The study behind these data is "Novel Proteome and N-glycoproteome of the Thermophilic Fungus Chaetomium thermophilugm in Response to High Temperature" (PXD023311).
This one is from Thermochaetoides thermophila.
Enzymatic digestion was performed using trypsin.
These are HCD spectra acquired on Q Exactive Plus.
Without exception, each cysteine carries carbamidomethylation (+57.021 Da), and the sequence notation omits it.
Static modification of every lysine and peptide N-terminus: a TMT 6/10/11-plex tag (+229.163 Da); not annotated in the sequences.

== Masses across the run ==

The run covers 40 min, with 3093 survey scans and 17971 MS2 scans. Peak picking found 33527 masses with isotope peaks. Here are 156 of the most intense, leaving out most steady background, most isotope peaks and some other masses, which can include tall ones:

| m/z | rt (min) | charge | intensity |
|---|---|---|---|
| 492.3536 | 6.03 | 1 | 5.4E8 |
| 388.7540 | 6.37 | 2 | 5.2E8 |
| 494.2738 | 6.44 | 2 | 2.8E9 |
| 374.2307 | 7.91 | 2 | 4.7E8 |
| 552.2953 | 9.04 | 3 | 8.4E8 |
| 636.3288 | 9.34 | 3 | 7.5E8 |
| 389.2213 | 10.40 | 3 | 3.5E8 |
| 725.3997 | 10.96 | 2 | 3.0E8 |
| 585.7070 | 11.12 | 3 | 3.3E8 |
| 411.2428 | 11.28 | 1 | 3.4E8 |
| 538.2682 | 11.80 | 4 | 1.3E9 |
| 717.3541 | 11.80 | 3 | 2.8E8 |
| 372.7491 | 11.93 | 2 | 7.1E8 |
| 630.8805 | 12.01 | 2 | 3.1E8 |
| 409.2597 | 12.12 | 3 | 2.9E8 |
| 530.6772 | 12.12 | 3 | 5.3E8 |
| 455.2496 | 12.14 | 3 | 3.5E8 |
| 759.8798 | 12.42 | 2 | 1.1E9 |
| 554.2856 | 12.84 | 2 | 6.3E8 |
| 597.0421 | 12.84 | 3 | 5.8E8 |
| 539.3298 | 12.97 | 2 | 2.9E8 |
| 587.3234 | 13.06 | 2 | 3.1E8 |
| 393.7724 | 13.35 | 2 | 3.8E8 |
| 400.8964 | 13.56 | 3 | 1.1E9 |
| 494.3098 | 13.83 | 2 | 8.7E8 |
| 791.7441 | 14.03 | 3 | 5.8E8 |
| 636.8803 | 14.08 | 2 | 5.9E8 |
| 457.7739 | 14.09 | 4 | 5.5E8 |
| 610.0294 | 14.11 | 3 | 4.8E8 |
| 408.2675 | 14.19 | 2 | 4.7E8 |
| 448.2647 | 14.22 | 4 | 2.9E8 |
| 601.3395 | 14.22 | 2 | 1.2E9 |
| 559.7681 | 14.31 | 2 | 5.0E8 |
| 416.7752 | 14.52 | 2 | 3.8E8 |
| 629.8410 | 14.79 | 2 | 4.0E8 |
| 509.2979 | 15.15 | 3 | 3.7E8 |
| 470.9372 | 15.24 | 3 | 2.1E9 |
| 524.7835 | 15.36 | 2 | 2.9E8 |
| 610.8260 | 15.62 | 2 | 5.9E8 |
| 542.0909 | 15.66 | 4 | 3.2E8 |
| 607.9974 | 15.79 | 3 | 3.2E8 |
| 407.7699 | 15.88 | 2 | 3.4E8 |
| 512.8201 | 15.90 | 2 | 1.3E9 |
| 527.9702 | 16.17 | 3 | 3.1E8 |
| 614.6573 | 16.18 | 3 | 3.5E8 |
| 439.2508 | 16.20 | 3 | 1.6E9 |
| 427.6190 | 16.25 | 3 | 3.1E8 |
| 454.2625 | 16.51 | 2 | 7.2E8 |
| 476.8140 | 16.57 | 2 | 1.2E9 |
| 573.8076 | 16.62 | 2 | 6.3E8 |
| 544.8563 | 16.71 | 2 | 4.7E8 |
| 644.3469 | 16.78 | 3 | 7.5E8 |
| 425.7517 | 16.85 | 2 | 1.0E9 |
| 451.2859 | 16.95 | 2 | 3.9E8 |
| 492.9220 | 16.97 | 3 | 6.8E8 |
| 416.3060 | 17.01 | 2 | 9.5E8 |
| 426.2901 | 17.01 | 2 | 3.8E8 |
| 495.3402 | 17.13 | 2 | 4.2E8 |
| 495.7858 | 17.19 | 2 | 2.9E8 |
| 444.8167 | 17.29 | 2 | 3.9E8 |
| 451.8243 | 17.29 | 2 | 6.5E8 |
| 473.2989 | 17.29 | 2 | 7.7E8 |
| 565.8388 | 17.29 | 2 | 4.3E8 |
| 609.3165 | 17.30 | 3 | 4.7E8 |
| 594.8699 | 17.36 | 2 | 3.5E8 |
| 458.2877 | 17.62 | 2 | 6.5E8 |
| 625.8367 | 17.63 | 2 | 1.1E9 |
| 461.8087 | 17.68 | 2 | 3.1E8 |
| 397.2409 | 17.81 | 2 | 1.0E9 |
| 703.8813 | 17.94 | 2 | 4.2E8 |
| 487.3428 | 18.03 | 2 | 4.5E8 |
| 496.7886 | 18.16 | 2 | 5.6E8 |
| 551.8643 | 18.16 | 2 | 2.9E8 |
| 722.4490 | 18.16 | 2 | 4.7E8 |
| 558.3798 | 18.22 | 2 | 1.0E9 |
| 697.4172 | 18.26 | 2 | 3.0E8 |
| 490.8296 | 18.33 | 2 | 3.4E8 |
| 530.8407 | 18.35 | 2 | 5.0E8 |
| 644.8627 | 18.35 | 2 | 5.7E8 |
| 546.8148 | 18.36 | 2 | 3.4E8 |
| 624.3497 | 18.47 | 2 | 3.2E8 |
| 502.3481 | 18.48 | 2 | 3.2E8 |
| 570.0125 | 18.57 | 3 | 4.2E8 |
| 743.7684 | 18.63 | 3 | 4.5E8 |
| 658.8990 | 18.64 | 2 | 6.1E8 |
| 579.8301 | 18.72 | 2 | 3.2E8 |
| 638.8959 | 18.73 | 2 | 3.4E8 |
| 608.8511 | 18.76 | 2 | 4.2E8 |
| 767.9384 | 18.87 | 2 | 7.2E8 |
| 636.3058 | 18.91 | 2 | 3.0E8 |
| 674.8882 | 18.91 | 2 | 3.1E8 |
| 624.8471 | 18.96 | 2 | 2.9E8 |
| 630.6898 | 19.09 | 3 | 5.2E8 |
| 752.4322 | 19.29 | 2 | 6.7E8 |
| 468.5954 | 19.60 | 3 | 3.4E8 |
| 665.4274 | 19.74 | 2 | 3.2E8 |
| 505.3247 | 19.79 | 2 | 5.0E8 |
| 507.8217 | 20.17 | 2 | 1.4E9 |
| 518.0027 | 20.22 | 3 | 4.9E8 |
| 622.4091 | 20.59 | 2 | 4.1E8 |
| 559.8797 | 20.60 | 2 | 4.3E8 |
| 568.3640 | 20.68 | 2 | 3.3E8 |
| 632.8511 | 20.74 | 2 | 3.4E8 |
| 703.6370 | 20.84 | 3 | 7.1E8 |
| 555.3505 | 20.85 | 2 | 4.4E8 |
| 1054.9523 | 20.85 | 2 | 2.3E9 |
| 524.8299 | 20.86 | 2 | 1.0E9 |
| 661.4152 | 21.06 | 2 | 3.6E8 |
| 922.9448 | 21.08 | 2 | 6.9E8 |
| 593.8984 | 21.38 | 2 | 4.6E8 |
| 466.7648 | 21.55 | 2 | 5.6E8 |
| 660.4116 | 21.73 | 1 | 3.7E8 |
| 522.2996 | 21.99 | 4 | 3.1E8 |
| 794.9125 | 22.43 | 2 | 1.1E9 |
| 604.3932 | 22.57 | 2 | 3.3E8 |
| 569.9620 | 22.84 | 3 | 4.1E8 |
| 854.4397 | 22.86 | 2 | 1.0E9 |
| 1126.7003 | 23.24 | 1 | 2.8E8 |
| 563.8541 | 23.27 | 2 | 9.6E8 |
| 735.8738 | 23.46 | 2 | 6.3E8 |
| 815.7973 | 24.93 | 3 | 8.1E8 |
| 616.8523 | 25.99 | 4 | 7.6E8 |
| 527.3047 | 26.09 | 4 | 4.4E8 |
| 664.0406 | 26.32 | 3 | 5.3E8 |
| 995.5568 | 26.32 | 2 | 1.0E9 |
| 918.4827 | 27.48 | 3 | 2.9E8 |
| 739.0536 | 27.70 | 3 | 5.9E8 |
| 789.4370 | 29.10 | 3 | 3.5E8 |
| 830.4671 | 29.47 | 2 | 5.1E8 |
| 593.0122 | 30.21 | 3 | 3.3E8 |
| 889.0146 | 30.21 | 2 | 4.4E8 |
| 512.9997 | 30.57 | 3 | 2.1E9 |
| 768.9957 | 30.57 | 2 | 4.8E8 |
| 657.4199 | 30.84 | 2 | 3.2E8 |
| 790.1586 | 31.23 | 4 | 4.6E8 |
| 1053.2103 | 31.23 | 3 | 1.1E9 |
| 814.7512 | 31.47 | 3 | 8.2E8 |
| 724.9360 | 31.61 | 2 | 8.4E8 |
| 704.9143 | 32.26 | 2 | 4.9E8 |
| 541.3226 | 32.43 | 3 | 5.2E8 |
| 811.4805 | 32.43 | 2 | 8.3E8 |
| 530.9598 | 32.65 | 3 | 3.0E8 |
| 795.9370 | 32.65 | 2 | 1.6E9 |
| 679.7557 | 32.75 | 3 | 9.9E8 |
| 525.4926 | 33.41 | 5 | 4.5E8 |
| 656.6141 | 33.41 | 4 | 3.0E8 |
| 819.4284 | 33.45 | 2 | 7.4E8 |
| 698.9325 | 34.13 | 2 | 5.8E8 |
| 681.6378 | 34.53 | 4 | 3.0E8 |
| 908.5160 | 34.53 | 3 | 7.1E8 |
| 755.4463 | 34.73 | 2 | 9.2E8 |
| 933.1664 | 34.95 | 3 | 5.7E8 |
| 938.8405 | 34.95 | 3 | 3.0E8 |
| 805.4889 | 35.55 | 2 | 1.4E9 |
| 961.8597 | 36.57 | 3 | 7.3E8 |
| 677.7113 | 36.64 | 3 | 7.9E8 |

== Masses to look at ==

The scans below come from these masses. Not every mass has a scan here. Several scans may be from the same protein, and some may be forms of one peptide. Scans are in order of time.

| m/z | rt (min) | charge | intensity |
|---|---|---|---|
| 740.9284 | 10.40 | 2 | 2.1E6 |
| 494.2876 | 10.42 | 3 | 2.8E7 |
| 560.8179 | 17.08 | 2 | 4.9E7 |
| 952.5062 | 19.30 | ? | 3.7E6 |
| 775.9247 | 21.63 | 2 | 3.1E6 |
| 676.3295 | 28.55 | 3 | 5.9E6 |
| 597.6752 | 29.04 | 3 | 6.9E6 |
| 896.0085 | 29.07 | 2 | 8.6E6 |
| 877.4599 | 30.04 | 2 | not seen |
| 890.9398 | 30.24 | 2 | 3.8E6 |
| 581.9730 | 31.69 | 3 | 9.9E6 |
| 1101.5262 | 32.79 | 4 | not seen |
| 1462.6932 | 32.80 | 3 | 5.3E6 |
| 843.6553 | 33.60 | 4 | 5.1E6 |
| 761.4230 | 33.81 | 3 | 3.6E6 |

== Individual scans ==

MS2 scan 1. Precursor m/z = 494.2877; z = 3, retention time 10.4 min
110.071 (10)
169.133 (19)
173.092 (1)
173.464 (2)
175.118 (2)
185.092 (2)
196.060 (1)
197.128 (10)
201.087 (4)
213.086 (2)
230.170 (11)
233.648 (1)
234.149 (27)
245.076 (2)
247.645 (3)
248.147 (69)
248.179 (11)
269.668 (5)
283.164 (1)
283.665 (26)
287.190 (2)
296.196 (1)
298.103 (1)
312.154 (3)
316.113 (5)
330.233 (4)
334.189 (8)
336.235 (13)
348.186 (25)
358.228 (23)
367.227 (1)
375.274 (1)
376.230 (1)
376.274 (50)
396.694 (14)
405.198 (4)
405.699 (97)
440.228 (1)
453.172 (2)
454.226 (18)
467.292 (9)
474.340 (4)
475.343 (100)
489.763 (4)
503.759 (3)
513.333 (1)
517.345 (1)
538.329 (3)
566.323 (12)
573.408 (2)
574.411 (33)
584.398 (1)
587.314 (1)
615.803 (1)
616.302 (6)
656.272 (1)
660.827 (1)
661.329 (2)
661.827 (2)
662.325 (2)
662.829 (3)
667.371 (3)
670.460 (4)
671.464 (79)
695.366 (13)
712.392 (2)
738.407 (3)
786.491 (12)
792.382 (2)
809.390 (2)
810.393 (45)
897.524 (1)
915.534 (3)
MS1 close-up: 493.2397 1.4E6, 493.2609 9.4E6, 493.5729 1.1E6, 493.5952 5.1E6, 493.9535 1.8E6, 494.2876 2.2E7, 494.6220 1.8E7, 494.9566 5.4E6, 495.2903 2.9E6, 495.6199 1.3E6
Sequence: GAHAEDPVVK (99%)
Protein: Uncharacterized protein (CTHT_0010920, G0S0R0, Chaetomium thermophilum)
Explained peaks: 110.07 immonium H, 169.13 int. PV-CO, 173.09 int. AE-CO, 185.09 int. DP-CO, 197.13 int. PV, 201.09 int. AE, 213.09 int. DP, 230.17 whole tag, 245.08 int. ED, 248.15 b3(2+), 283.67 b4(2+), 287.19 b1, 296.20 int. PVV, 298.10 int. AED-H2O, 312.15 int. DPV, 316.11 int. AED, 330.23 a2, 336.24 y4(2+), 348.19 b5(2+), 358.23 b2, 376.27 y1, 396.69 b6-H2O(2+), 405.70 b6(2+), 453.17 int. HAED, 454.23 b7(2+), 467.29 a3, 475.34 y2, 503.76 b8(2+), 538.33 a4, 566.32 b4, 574.41 y3, 667.37 a5, 671.46 y4, 695.37 b5, 786.49 y5, 792.38 b6-H2O, 810.39 b6, 897.52 y6-H2O, 915.53 y6

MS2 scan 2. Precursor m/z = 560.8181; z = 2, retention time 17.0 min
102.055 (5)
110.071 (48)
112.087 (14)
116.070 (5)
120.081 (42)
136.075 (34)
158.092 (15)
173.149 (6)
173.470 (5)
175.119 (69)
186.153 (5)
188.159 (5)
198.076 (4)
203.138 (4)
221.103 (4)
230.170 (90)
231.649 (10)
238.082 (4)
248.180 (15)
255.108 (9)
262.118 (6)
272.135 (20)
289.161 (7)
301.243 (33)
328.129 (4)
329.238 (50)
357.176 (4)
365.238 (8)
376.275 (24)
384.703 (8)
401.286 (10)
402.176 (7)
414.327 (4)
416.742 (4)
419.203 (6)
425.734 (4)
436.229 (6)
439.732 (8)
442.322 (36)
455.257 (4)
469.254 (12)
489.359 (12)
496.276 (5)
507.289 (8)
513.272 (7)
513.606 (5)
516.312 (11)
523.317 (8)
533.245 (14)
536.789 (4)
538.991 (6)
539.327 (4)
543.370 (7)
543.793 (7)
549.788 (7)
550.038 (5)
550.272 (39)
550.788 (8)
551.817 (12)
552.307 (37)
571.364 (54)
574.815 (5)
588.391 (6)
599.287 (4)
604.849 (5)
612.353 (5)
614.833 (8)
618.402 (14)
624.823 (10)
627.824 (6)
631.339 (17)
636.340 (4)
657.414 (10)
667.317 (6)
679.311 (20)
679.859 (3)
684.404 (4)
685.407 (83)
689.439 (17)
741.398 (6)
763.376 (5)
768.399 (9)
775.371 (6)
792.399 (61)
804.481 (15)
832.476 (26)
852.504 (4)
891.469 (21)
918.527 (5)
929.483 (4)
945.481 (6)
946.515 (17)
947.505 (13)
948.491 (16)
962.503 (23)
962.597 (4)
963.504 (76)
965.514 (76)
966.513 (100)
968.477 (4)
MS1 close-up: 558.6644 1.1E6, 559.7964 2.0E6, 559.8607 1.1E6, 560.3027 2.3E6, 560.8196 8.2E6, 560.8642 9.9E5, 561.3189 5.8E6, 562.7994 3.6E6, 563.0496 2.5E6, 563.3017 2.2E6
Sequence: VIENFNR (99%)
Protein: Acyl-CoA dehydrogenase-like protein (CTHT_0063350, G0SED4, Chaetomium thermophilum)
Explained peaks: 102.06 immonium E, 112.09 immonium R-NH3, 120.08 immonium F, 158.09 y1-NH3, 175.12 y1, 230.17 whole tag, 262.12 int. NF, 272.14 y2-NH3, 289.16 y2, 301.24 a1, 329.24 b1, 357.18 int. IEN, 414.33 a2, 419.20 y3-NH3, 436.23 y3, 442.32 b2, 533.25 y4-NH3, 543.37 a3, 550.27 y4, 551.82 precursor-H2O(2+), 552.31 precursor-NH3(2+), 571.36 b3, 657.41 a4, 679.31 y5, 685.41 b4, 775.37 y6-NH3, 792.40 y6, 804.48 a5, 832.48 b5, 918.53 a6, 929.48 b6-NH3, 946.52 b6

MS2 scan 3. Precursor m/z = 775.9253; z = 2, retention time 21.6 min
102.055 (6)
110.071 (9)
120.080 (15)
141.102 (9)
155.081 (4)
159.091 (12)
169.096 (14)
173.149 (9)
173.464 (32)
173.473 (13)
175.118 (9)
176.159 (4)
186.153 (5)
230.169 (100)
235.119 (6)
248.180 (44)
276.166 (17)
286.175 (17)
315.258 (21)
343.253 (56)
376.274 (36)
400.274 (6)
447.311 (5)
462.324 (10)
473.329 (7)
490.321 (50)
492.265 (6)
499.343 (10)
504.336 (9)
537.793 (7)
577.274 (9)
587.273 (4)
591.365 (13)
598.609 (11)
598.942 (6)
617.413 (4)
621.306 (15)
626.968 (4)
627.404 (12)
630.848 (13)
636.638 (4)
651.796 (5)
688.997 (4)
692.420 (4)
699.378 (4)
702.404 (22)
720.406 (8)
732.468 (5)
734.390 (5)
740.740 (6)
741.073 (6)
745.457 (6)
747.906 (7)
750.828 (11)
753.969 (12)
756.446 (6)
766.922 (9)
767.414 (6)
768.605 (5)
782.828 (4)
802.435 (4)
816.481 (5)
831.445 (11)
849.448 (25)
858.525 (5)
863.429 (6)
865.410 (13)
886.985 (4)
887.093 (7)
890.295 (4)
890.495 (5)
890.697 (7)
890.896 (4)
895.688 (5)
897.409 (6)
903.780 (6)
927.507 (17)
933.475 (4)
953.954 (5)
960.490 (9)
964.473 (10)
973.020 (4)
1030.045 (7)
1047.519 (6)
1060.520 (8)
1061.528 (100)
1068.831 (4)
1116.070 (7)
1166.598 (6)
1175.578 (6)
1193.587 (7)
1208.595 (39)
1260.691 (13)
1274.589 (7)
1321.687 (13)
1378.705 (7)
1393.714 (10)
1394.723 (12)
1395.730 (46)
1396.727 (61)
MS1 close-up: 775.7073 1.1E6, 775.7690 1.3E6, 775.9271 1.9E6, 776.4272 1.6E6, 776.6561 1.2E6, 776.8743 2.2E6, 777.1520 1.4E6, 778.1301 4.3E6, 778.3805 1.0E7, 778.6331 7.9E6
Sequence: LFPDEESQK (99%)
Protein: Reverse transcriptase domain-containing protein (CTHT_0008870, G0S062, Chaetomium thermophilum)
Explained peaks: 102.06 immonium E, 120.08 immonium F, 230.17 whole tag, 315.26 a1, 343.25 b1, 376.27 y1, 462.32 a2, 490.32 b2, 504.34 y2, 591.37 y3, 702.40 b4, 720.41 y4, 766.92 precursor-H2O(2+), 767.41 precursor-NH3(2+), 831.45 b5, 849.45 y5, 960.49 b6, 964.47 y6, 1047.52 b7, 1061.53 y7, 1175.58 b8, 1208.60 y8

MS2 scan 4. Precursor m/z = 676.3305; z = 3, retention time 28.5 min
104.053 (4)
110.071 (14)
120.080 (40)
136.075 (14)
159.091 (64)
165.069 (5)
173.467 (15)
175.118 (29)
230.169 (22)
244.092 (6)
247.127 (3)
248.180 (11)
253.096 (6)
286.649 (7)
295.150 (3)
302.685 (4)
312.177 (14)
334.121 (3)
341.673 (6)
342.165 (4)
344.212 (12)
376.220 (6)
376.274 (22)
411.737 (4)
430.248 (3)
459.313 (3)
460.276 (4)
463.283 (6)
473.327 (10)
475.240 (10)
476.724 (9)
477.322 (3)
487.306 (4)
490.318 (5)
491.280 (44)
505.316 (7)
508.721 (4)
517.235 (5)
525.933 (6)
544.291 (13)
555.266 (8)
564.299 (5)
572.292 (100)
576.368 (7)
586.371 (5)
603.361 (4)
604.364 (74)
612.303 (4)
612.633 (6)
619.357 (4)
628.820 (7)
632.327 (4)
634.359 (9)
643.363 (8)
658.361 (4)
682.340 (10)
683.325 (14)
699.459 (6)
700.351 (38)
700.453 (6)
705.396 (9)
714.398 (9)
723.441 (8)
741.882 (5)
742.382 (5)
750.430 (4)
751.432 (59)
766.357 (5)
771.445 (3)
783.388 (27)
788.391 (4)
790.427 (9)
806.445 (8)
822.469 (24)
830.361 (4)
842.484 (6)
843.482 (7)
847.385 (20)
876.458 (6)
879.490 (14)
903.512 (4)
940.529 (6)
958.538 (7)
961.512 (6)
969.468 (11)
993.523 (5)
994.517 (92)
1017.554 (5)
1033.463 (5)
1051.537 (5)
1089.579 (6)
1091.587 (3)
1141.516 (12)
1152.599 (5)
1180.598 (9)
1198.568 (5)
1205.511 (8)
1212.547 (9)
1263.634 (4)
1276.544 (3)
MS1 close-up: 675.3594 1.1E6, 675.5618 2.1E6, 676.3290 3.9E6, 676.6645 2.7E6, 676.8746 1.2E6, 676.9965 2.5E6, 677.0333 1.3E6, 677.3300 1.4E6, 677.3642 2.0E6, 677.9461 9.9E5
Sequence: NFLFAGDWM[+15.9949]QPYHR (99%)
Protein: Carboxypeptidase (CTHT_0026440, G0S6J5, Chaetomium thermophilum)
Explained peaks: 104.05 immonium M, 110.07 immonium H, 120.08 immonium F, 136.08 immonium Y, 159.09 immonium W, 175.12 y1, 230.17 whole tag, 244.09 int. AGD, 286.65 y4(2+), 295.15 y2-NH3, 312.18 y2, 334.12 int. WM[+15.9949], 342.17 y5-NH3(2+), 344.21 b1, 463.28 a2, 475.24 y3, 491.28 b2, 508.72 y7-NH3(2+), 517.24 y7(2+), 555.27 y4-NH3, 572.29 y4, 576.37 a3, 604.36 b3, 683.33 y5-NH3, 700.35 y5, 723.44 a4, 751.43 b4, 783.39 y6-CH4SO, 822.47 b5, 830.36 y6-NH3, 847.39 y6, 879.49 b6, 969.47 y7-CH4SO, 994.52 b7, 1033.46 y7, 1141.52 y9-CH4SO, 1152.60 a8, 1180.60 b8, 1205.51 y9, 1212.55 y10-CH4SO, 1263.63 b9-CH4SO, 1276.54 y10
Likely co-fragmented peptide: ELGELALANYTENK (3+, m/z 675.04): 376.27 y1, 490.32 y2, 619.36 y3, 658.36 b4, 771.45 b5, 842.48 b6

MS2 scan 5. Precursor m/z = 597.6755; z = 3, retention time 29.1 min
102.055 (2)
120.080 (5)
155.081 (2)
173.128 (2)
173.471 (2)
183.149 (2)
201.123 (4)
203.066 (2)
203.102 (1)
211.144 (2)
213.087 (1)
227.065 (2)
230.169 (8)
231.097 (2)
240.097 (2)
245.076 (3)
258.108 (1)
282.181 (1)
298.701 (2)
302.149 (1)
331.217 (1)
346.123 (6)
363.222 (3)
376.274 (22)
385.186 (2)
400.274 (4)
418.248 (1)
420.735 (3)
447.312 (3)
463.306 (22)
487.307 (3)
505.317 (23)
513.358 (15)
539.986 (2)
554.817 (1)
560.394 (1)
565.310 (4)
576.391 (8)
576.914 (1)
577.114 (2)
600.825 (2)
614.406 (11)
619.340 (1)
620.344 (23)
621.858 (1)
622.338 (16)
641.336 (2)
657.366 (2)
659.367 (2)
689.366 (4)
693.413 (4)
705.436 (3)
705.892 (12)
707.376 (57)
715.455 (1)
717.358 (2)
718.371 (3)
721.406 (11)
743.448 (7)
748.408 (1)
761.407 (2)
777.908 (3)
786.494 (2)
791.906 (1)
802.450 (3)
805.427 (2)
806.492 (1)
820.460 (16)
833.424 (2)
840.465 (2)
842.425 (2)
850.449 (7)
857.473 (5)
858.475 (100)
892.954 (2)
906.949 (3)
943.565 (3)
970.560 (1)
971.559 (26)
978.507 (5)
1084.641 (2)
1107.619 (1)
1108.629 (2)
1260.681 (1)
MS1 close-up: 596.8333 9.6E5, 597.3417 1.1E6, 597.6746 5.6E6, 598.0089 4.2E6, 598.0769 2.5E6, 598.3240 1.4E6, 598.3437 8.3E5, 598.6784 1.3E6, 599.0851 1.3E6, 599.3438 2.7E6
Sequence: GLLTEDILSDEK (99%)
Protein: Reverse transcriptase domain-containing protein (CTHT_0008870, G0S062, Chaetomium thermophilum)
Explained peaks: 102.06 immonium E, 173.13 int. LS-CO, 201.12 int. LS, 203.07 int. SD, 203.10 int. TE-CO, 213.09 int. TE-H2O, 227.07 int. ED-H2O, 230.17 whole tag, 231.10 int. TE, 245.08 int. ED, 346.12 int. TED, 376.27 y1, 400.27 b2, 487.31 y2-H2O, 505.32 y2, 513.36 b3, 614.41 b4, 620.34 y3, 689.37 y4-H2O, 707.38 y4, 715.46 a5, 743.45 b5, 802.45 y5-H2O, 820.46 y5, 840.47 b6-H2O, 858.48 b6, 943.57 a7, 971.56 b7, 1084.64 b8

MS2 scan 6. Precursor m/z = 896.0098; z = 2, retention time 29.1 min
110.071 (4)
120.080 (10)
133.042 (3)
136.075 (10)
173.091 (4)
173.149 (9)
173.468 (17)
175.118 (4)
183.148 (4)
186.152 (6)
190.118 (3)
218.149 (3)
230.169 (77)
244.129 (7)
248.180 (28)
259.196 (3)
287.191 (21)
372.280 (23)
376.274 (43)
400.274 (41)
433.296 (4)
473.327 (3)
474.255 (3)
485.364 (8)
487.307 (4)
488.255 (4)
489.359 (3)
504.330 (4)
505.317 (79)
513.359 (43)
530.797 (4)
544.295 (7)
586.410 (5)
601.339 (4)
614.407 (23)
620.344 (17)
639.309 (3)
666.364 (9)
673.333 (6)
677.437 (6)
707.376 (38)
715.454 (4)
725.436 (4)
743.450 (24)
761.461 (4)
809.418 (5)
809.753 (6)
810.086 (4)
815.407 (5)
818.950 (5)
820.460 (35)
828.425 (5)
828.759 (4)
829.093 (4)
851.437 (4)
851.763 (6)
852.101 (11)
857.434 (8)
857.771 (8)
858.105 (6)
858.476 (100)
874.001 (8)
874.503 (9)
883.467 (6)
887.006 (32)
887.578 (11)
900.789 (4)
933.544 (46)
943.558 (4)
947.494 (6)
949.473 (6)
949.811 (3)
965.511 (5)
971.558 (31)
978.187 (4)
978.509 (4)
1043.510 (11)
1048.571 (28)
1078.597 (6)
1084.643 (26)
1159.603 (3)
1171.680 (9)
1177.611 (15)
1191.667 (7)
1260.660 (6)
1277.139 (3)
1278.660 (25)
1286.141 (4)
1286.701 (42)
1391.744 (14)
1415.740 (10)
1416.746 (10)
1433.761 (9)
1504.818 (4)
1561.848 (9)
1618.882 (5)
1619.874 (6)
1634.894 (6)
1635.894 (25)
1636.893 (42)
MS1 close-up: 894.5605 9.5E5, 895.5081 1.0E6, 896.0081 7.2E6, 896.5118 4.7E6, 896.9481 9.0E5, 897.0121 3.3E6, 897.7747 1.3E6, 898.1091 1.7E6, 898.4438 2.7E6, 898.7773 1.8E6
Same neutral mass as scan 5, in a different charge state and at about the same time. Recurring here: scan 5's b6, b7, b8, y1, y2, y3, y4 and y5.
Sequence: GLLTEDILSDEK (99%)
Protein: Reverse transcriptase domain-containing protein (CTHT_0008870, G0S062, Chaetomium thermophilum)
Explained peaks: 230.17 whole tag, 259.20 a1, 287.19 b1, 372.28 a2, 376.27 y1, 400.27 b2, 485.36 a3, 487.31 y2-H2O, 505.32 y2, 513.36 b3, 586.41 a4, 614.41 b4, 620.34 y3, 707.38 y4, 715.45 a5, 725.44 b5-H2O, 743.45 b5, 820.46 y5, 858.48 b6, 887.01 precursor-H2O(2+), 933.54 y6, 943.56 a7, 971.56 b7, 1048.57 y7, 1084.64 b8, 1159.60 y8-H2O, 1171.68 b9, 1177.61 y8, 1260.66 y9-H2O, 1278.66 y9, 1286.70 b10, 1391.74 y10, 1415.74 b11, 1416.75 b11 M+1, 1504.82 y11

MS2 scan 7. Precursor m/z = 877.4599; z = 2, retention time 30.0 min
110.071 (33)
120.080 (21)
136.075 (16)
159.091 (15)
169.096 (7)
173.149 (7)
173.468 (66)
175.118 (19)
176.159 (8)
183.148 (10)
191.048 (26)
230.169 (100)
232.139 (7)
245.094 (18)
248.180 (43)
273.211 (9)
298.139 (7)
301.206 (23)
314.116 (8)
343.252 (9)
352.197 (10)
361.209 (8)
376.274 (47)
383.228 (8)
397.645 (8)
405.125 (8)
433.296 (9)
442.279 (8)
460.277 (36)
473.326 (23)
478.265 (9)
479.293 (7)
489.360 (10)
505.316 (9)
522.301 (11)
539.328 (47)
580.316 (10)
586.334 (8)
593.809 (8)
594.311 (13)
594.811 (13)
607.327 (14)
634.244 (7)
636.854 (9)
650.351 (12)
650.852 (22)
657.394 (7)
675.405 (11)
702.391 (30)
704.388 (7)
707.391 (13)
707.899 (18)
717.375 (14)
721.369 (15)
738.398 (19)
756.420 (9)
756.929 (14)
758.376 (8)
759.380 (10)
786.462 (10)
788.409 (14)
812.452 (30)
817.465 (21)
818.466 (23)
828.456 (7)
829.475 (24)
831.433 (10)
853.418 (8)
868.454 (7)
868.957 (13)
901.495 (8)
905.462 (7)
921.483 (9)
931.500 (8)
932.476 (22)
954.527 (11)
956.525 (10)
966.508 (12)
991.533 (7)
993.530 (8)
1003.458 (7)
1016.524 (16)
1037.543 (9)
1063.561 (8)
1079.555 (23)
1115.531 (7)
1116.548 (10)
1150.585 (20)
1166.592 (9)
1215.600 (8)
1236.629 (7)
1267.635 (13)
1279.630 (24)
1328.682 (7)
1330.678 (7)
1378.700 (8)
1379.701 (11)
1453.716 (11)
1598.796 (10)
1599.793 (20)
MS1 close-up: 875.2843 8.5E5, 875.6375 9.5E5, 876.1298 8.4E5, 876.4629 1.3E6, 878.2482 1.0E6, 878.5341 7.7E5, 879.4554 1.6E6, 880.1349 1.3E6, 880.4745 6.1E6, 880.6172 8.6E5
Sequence: AWTEALDW[+31.9898]SGK (90%)
Protein: Carboxypeptidase (CTHT_0026440, G0S6J5, Chaetomium thermophilum)
Explained peaks: 159.09 immonium W, 230.17 whole tag, 273.21 a1, 301.21 b1, 376.27 y1, 433.30 y2, 717.38 b4, 721.37 y4-NH3, 738.40 y4, 788.41 b5, 853.42 y5, 868.45 precursor-H2O(2+), 868.96 precursor-H2O(2+) M+1, 901.50 b6, 966.51 y6, 1016.52 b7, 1037.54 y7, 1166.59 y8, 1267.64 y9, 1453.72 y10

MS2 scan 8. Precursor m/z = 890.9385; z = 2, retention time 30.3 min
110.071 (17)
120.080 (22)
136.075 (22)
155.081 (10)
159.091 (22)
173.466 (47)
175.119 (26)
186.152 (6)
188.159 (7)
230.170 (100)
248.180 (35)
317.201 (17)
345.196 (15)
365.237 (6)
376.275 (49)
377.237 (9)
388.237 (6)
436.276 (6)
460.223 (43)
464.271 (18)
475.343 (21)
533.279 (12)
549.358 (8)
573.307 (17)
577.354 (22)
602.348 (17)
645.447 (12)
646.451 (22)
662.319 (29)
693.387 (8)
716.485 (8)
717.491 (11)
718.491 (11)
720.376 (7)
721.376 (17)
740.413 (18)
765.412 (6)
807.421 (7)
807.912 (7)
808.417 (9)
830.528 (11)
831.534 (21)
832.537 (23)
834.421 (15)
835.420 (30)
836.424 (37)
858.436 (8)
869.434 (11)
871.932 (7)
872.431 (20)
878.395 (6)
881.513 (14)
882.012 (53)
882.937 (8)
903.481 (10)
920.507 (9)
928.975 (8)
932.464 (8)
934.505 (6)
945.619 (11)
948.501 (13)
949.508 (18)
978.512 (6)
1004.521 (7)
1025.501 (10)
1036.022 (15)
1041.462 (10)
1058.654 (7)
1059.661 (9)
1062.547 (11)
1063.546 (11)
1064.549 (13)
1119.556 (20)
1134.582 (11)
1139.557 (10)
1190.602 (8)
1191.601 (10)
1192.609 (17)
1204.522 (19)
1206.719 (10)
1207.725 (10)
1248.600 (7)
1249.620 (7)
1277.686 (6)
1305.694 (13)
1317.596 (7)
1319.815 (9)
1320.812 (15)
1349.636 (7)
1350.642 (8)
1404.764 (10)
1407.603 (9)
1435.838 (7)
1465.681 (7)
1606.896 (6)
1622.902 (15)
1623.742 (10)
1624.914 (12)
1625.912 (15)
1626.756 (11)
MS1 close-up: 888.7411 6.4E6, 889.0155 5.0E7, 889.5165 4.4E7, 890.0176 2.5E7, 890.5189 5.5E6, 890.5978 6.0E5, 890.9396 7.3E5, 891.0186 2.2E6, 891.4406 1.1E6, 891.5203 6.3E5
Sequence: SFLYYTDETWAR (99%)
Protein: Putative N-terminal asparagine protein (CTHT_0066570, G0SGJ7, Chaetomium thermophilum)
Explained peaks: 120.08 immonium F, 136.08 immonium Y, 159.09 immonium W, 175.12 y1, 230.17 whole tag, 317.20 b1, 436.28 a2, 464.27 b2, 533.28 y4, 549.36 a3, 577.35 b3, 662.32 y5, 740.41 b4, 878.40 y7, 903.48 b5, 1004.52 b6, 1041.46 y8, 1119.56 b7, 1204.52 y9, 1248.60 b8, 1317.60 y10, 1349.64 b9, 1350.64 b9 M+1

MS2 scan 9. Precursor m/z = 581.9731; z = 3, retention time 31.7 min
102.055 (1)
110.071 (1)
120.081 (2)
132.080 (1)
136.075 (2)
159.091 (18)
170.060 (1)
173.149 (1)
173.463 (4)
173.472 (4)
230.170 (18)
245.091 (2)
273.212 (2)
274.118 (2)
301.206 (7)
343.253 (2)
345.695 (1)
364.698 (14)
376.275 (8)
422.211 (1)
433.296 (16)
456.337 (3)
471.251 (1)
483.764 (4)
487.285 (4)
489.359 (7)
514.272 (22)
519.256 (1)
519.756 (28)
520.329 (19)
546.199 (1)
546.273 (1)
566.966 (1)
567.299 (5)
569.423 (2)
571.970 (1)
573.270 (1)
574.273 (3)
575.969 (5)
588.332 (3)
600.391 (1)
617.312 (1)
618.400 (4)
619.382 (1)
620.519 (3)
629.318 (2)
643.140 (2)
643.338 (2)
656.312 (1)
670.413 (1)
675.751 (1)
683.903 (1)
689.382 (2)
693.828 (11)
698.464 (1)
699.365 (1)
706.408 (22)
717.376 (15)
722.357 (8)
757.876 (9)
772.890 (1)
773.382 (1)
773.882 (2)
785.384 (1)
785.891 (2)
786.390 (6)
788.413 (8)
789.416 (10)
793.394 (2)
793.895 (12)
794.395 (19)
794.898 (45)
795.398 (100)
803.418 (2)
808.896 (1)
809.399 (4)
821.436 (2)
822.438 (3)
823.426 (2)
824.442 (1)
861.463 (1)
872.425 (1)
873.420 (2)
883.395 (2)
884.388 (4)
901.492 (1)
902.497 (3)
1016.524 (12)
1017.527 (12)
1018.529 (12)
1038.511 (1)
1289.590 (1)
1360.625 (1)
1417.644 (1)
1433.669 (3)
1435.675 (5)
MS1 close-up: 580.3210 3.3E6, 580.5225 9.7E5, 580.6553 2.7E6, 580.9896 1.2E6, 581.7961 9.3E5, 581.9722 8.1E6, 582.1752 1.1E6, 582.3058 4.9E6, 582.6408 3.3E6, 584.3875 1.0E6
Against scan 7, the neutral mass is about 10.01 Da lighter. The peaks in common include scan 7's b1, b4, b5, b6, y1 and y2.
Sequence: AWTEALDWSGK plus a sodium ion in place of a proton (+21.982 Da), site not determined (90%)
Protein: Carboxypeptidase (CTHT_0026440, G0S6J5, Chaetomium thermophilum)
Explained peaks: 102.06 immonium E, 159.09 immonium W, 230.17 whole tag, 273.21 a1, 301.21 b1, 376.28 y1, 422.21 y5(2+), 433.30 y2, 487.29 b2, 514.27 y7(2+), 520.33 y3, 575.97 precursor-H2O(3+), 588.33 b3, 629.32 y9(2+), 689.38 y4-NH3, 699.37 b4-H2O, 706.41 y4, 717.38 b4, 722.36 y10(2+), 788.41 b5, 901.49 b6, 1038.51 b7

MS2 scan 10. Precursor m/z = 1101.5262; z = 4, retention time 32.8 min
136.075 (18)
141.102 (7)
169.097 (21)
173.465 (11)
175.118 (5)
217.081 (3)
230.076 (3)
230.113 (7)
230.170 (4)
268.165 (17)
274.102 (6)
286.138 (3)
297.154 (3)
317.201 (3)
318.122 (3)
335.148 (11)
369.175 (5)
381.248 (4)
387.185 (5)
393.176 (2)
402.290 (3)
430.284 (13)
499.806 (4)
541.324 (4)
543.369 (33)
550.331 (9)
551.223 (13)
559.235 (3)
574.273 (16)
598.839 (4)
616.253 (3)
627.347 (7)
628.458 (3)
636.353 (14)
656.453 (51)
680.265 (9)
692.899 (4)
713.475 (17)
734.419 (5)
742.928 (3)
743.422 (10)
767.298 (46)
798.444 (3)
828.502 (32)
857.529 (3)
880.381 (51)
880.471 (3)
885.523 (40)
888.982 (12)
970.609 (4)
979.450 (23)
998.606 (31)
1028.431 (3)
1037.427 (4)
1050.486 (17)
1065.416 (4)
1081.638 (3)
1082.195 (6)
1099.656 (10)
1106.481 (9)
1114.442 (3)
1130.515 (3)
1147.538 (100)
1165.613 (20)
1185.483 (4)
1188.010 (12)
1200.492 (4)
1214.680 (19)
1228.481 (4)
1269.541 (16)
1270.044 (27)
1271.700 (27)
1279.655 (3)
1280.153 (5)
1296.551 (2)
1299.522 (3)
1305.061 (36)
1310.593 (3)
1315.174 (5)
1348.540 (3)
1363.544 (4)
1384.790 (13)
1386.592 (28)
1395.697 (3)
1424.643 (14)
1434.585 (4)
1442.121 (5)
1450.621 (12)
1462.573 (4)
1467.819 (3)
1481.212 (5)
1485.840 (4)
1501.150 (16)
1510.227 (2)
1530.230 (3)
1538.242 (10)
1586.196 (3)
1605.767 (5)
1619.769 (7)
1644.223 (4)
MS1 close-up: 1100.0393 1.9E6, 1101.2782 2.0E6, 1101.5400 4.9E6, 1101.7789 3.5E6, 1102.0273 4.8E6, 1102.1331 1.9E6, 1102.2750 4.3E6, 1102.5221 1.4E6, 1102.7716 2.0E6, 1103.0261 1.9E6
Sequence: SILIGN[+0.9840]GLTDGLTQYAYYRPM[+15.9949]ACGDGGYPAVLSESECR selected as M+2 (90%)
Protein: Carboxypeptidase (CTHT_0026440, G0S6J5, Chaetomium thermophilum)
Explained peaks: 136.08 immonium Y, 141.10 int. PA-CO, 169.10 int. PA, 175.12 y1, 217.08 int. TD, 230.08 int. GN[+0.9840]G, 230.11 int. TQ, 230.17 whole tag, 268.17 int. PAV, 274.10 int. TDG, 286.14 int. IGN[+0.9840], 317.20 b1, 318.12 y2-NH3, 335.15 y2, 381.25 int. PAVL, 387.19 int. N[+0.9840]GLT, 393.18 int. TQY, 402.29 a2, 430.28 b2, 543.37 b3, 551.22 y4, 574.27 y10(2+), 628.46 a4, 656.45 b4, 680.27 y5, 713.48 b5, 767.30 y6, 828.50 b6, 857.53 a7, 880.38 y7, 885.52 b7, 970.61 a8, 979.45 y8, 998.61 b8, 1050.49 y9, 1081.64 b9-H2O, 1099.66 b9, 1130.52 y10-NH3, 1147.54 y10, 1165.61 b19(2+), 1214.68 b10, 1271.70 b11, 1310.59 y11, 1384.79 b12, 1424.64 y13, 1467.82 b13-H2O, 1485.84 b13

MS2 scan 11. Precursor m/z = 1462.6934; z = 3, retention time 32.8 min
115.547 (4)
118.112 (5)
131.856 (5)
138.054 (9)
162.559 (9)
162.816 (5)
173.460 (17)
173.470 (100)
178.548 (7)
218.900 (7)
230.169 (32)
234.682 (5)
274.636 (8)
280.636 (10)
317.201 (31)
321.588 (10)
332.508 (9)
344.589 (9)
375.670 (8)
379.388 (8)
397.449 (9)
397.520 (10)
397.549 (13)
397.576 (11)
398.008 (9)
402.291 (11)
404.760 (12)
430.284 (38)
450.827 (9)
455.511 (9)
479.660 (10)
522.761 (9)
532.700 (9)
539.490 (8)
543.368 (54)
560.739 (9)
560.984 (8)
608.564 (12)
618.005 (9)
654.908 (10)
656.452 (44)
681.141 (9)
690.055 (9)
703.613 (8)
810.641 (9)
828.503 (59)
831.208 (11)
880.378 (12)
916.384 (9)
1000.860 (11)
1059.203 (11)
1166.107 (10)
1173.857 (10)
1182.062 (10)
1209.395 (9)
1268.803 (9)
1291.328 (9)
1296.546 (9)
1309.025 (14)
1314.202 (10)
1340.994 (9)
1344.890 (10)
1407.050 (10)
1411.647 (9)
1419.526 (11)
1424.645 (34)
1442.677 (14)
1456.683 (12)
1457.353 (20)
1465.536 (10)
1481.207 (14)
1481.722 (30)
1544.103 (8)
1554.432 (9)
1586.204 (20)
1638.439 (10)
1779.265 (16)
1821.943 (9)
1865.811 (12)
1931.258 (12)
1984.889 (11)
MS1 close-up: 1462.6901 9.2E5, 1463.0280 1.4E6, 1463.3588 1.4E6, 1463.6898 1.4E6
Sequence: SILIGN[+0.9840]GLTDGLTQYAYYRPMACGDGGYPAVLSESECR selected as M+1 (60%)
Protein: Carboxypeptidase (CTHT_0026440, G0S6J5, Chaetomium thermophilum), if the peptide is right
Explained peaks: 230.17 whole tag, 317.20 b1, 402.29 a2, 430.28 b2, 543.37 b3, 656.45 b4, 828.50 b6, 880.38 y7, 1296.55 y23-NH3(2+), 1424.65 y13, 1456.68 precursor-NH3(3+), 1481.21 b25(2+), 1586.20 y28(2+), 1779.27 y32(2+)

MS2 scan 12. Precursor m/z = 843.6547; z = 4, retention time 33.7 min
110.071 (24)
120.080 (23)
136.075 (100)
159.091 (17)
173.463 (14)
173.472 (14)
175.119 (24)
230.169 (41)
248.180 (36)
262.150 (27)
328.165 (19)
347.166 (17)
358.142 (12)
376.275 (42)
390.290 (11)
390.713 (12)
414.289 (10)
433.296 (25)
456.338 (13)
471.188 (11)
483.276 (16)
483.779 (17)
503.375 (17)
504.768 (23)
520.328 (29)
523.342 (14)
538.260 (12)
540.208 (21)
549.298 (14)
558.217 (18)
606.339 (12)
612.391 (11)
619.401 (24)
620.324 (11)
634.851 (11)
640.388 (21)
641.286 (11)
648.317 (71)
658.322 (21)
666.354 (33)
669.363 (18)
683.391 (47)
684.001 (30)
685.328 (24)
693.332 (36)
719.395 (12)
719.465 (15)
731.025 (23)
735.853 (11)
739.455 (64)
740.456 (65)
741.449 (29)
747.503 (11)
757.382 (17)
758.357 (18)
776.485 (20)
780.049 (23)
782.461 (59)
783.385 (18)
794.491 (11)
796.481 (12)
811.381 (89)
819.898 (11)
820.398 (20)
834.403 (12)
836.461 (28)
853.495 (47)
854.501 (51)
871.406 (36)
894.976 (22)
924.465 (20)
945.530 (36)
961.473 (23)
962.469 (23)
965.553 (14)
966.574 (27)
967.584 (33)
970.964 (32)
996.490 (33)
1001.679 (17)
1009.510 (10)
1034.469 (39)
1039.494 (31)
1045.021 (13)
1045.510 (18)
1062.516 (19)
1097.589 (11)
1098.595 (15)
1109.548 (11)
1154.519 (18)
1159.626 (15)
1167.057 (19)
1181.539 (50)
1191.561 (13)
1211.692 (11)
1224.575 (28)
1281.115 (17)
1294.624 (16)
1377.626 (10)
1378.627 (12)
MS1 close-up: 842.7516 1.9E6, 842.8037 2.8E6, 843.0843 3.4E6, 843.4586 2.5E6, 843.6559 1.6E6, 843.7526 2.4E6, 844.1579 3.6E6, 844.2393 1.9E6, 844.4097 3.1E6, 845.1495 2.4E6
Sequence: Q[-17.0265]YSGYLDDEANDKHLFYWFFESR (70%)
Protein: Carboxypeptidase (CTHT_0026440, G0S6J5, Chaetomium thermophilum), if the peptide is right
Explained peaks: 110.07 immonium H, 120.08 immonium F, 136.08 immonium Y, 159.09 immonium W, 175.12 y1, 230.17 whole tag, 262.15 y2, 471.19 int. YSGY, 538.26 y4, 620.32 a4, 648.32 b4, 685.33 y5, 693.33 b14(3+), 731.03 b15(3+), 780.05 b16(3+), 783.39 a5, 811.38 b5, 834.40 b17(3+), 871.41 y6, 894.98 y11(2+), 924.47 b6, 970.96 b13(2+), 1009.51 y13(2+), 1034.47 y7, 1039.49 b7, 1045.02 y14(2+), 1109.55 y15(2+), 1154.52 b8, 1167.06 y16(2+), 1181.54 y8, 1224.58 y17(2+), 1281.12 y18(2+), 1294.62 y9

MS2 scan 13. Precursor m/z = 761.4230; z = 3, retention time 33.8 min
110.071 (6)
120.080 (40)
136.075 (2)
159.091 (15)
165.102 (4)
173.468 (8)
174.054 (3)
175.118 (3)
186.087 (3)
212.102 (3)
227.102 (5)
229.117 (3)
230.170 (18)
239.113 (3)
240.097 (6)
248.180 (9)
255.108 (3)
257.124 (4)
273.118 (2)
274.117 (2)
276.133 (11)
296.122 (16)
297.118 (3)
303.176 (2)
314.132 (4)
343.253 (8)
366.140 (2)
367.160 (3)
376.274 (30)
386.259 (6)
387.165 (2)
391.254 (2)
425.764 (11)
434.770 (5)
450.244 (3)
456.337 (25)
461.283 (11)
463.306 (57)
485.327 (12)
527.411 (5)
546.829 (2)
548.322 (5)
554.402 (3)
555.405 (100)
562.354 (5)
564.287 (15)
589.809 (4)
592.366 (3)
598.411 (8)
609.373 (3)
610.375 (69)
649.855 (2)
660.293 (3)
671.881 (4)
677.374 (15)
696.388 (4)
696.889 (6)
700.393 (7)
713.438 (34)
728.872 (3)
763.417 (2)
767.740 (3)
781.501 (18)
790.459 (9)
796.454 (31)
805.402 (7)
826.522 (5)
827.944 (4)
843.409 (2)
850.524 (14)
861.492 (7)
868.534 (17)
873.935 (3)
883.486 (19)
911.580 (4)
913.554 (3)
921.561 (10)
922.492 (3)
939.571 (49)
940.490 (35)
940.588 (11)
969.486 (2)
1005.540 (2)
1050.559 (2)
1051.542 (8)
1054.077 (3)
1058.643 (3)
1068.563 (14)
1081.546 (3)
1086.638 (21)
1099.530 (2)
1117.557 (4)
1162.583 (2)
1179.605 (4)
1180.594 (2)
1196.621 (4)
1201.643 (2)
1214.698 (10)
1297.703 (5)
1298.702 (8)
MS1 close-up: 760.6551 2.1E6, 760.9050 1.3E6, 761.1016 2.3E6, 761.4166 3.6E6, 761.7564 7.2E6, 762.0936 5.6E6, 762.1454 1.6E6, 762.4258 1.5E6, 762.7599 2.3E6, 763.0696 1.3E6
Sequence: LLVPESAFQQGSWFSK (99%)
Protein: Carboxypeptidase (CTHT_0026440, G0S6J5, Chaetomium thermophilum)
Explained peaks: 120.08 immonium F, 159.09 immonium W, 186.09 int. QG, 227.10 int. PE, 230.17 whole tag, 255.11 int. QGS-H2O, 257.12 int. QQ, 273.12 int. QGS, 274.12 int. SW, 276.13 int. FQ, 296.12 int. PES-H2O, 314.13 int. PES, 343.25 b1, 376.27 y1, 456.34 b2, 463.31 y2, 527.41 a3, 555.41 b3, 589.81 y8-H2O(2+), 592.37 y3-H2O, 610.38 y3, 660.29 int. PESAFQ, 781.50 b5, 796.45 y4, 850.52 b6-H2O, 868.53 b6, 883.49 y5, 911.58 a7, 921.56 b7-H2O, 922.49 y6-H2O, 939.57 b7, 1050.56 y7-H2O, 1051.54 y7-NH3, 1058.64 a8, 1068.56 y7, 1086.64 b8, 1179.61 y8-NH3, 1196.62 y8, 1214.70 b9

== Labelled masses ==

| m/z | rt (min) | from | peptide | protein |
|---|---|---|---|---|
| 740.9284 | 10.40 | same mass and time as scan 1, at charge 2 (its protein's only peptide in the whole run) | GAHAEDPVVK | Uncharacterized protein (G0S0R0) (rests on one peptide) |
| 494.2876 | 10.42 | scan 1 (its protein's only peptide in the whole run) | GAHAEDPVVK | Uncharacterized protein (G0S0R0) (rests on one peptide) |
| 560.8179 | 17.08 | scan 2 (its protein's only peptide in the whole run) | VIENFNR | Acyl-CoA dehydrogenase-like protein (G0SED4) (rests on one peptide) |
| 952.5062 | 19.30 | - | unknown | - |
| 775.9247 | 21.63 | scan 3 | LFPDEESQK | Reverse transcriptase domain-containing protein (G0S062) |
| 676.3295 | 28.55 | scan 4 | NFLFAGDWM[+15.9949]QPYHR | Carboxypeptidase (G0S6J5) |
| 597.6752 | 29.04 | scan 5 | GLLTEDILSDEK | Reverse transcriptase domain-containing protein (G0S062) |
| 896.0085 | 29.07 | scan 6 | GLLTEDILSDEK | Reverse transcriptase domain-containing protein (G0S062) |
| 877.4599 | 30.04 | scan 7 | AWTEALDW[+31.9898]SGK | Carboxypeptidase (G0S6J5) |
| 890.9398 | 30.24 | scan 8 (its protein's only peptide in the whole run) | SFLYYTDETWAR | Putative N-terminal asparagine protein (G0SGJ7) (rests on one peptide) |
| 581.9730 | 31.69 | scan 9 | AWTEALDWSGK, carrying a sodium ion in place of a proton (+21.982 Da) at an undetermined site | Carboxypeptidase (G0S6J5) |
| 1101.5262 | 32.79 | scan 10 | SILIGN[+0.9840]GLTDGLTQYAYYRPM[+15.9949]ACGDGGYPAVLSESECR selected as M+2 | Carboxypeptidase (G0S6J5) |
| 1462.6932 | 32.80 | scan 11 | SILIGN[+0.9840]GLTDGLTQYAYYRPMACGDGGYPAVLSESECR selected as M+1 (uncertain) | Carboxypeptidase (G0S6J5), if the peptide is right |
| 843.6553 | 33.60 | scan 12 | Q[-17.0265]YSGYLDDEANDKHLFYWFFESR (uncertain) | Carboxypeptidase (G0S6J5), if the peptide is right |
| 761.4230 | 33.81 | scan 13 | LLVPESAFQQGSWFSK | Carboxypeptidase (G0S6J5) |

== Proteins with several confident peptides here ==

- Scans 3, 5 and 6: 2 peptides of Reverse transcriptase domain-containing protein (CTHT_0008870, G0S062, Chaetomium thermophilum). These scans cover residues 183-191 and 225-236 of its 914 residues.
- Scans 4, 7, 9, 10 and 13: 4 peptides of Carboxypeptidase (CTHT_0026440, G0S6J5, Chaetomium thermophilum). These scans cover residues 75-90, 303-340, 438-451 and 480-490 of its 554 residues. Scans 11 and 12 may belong here too.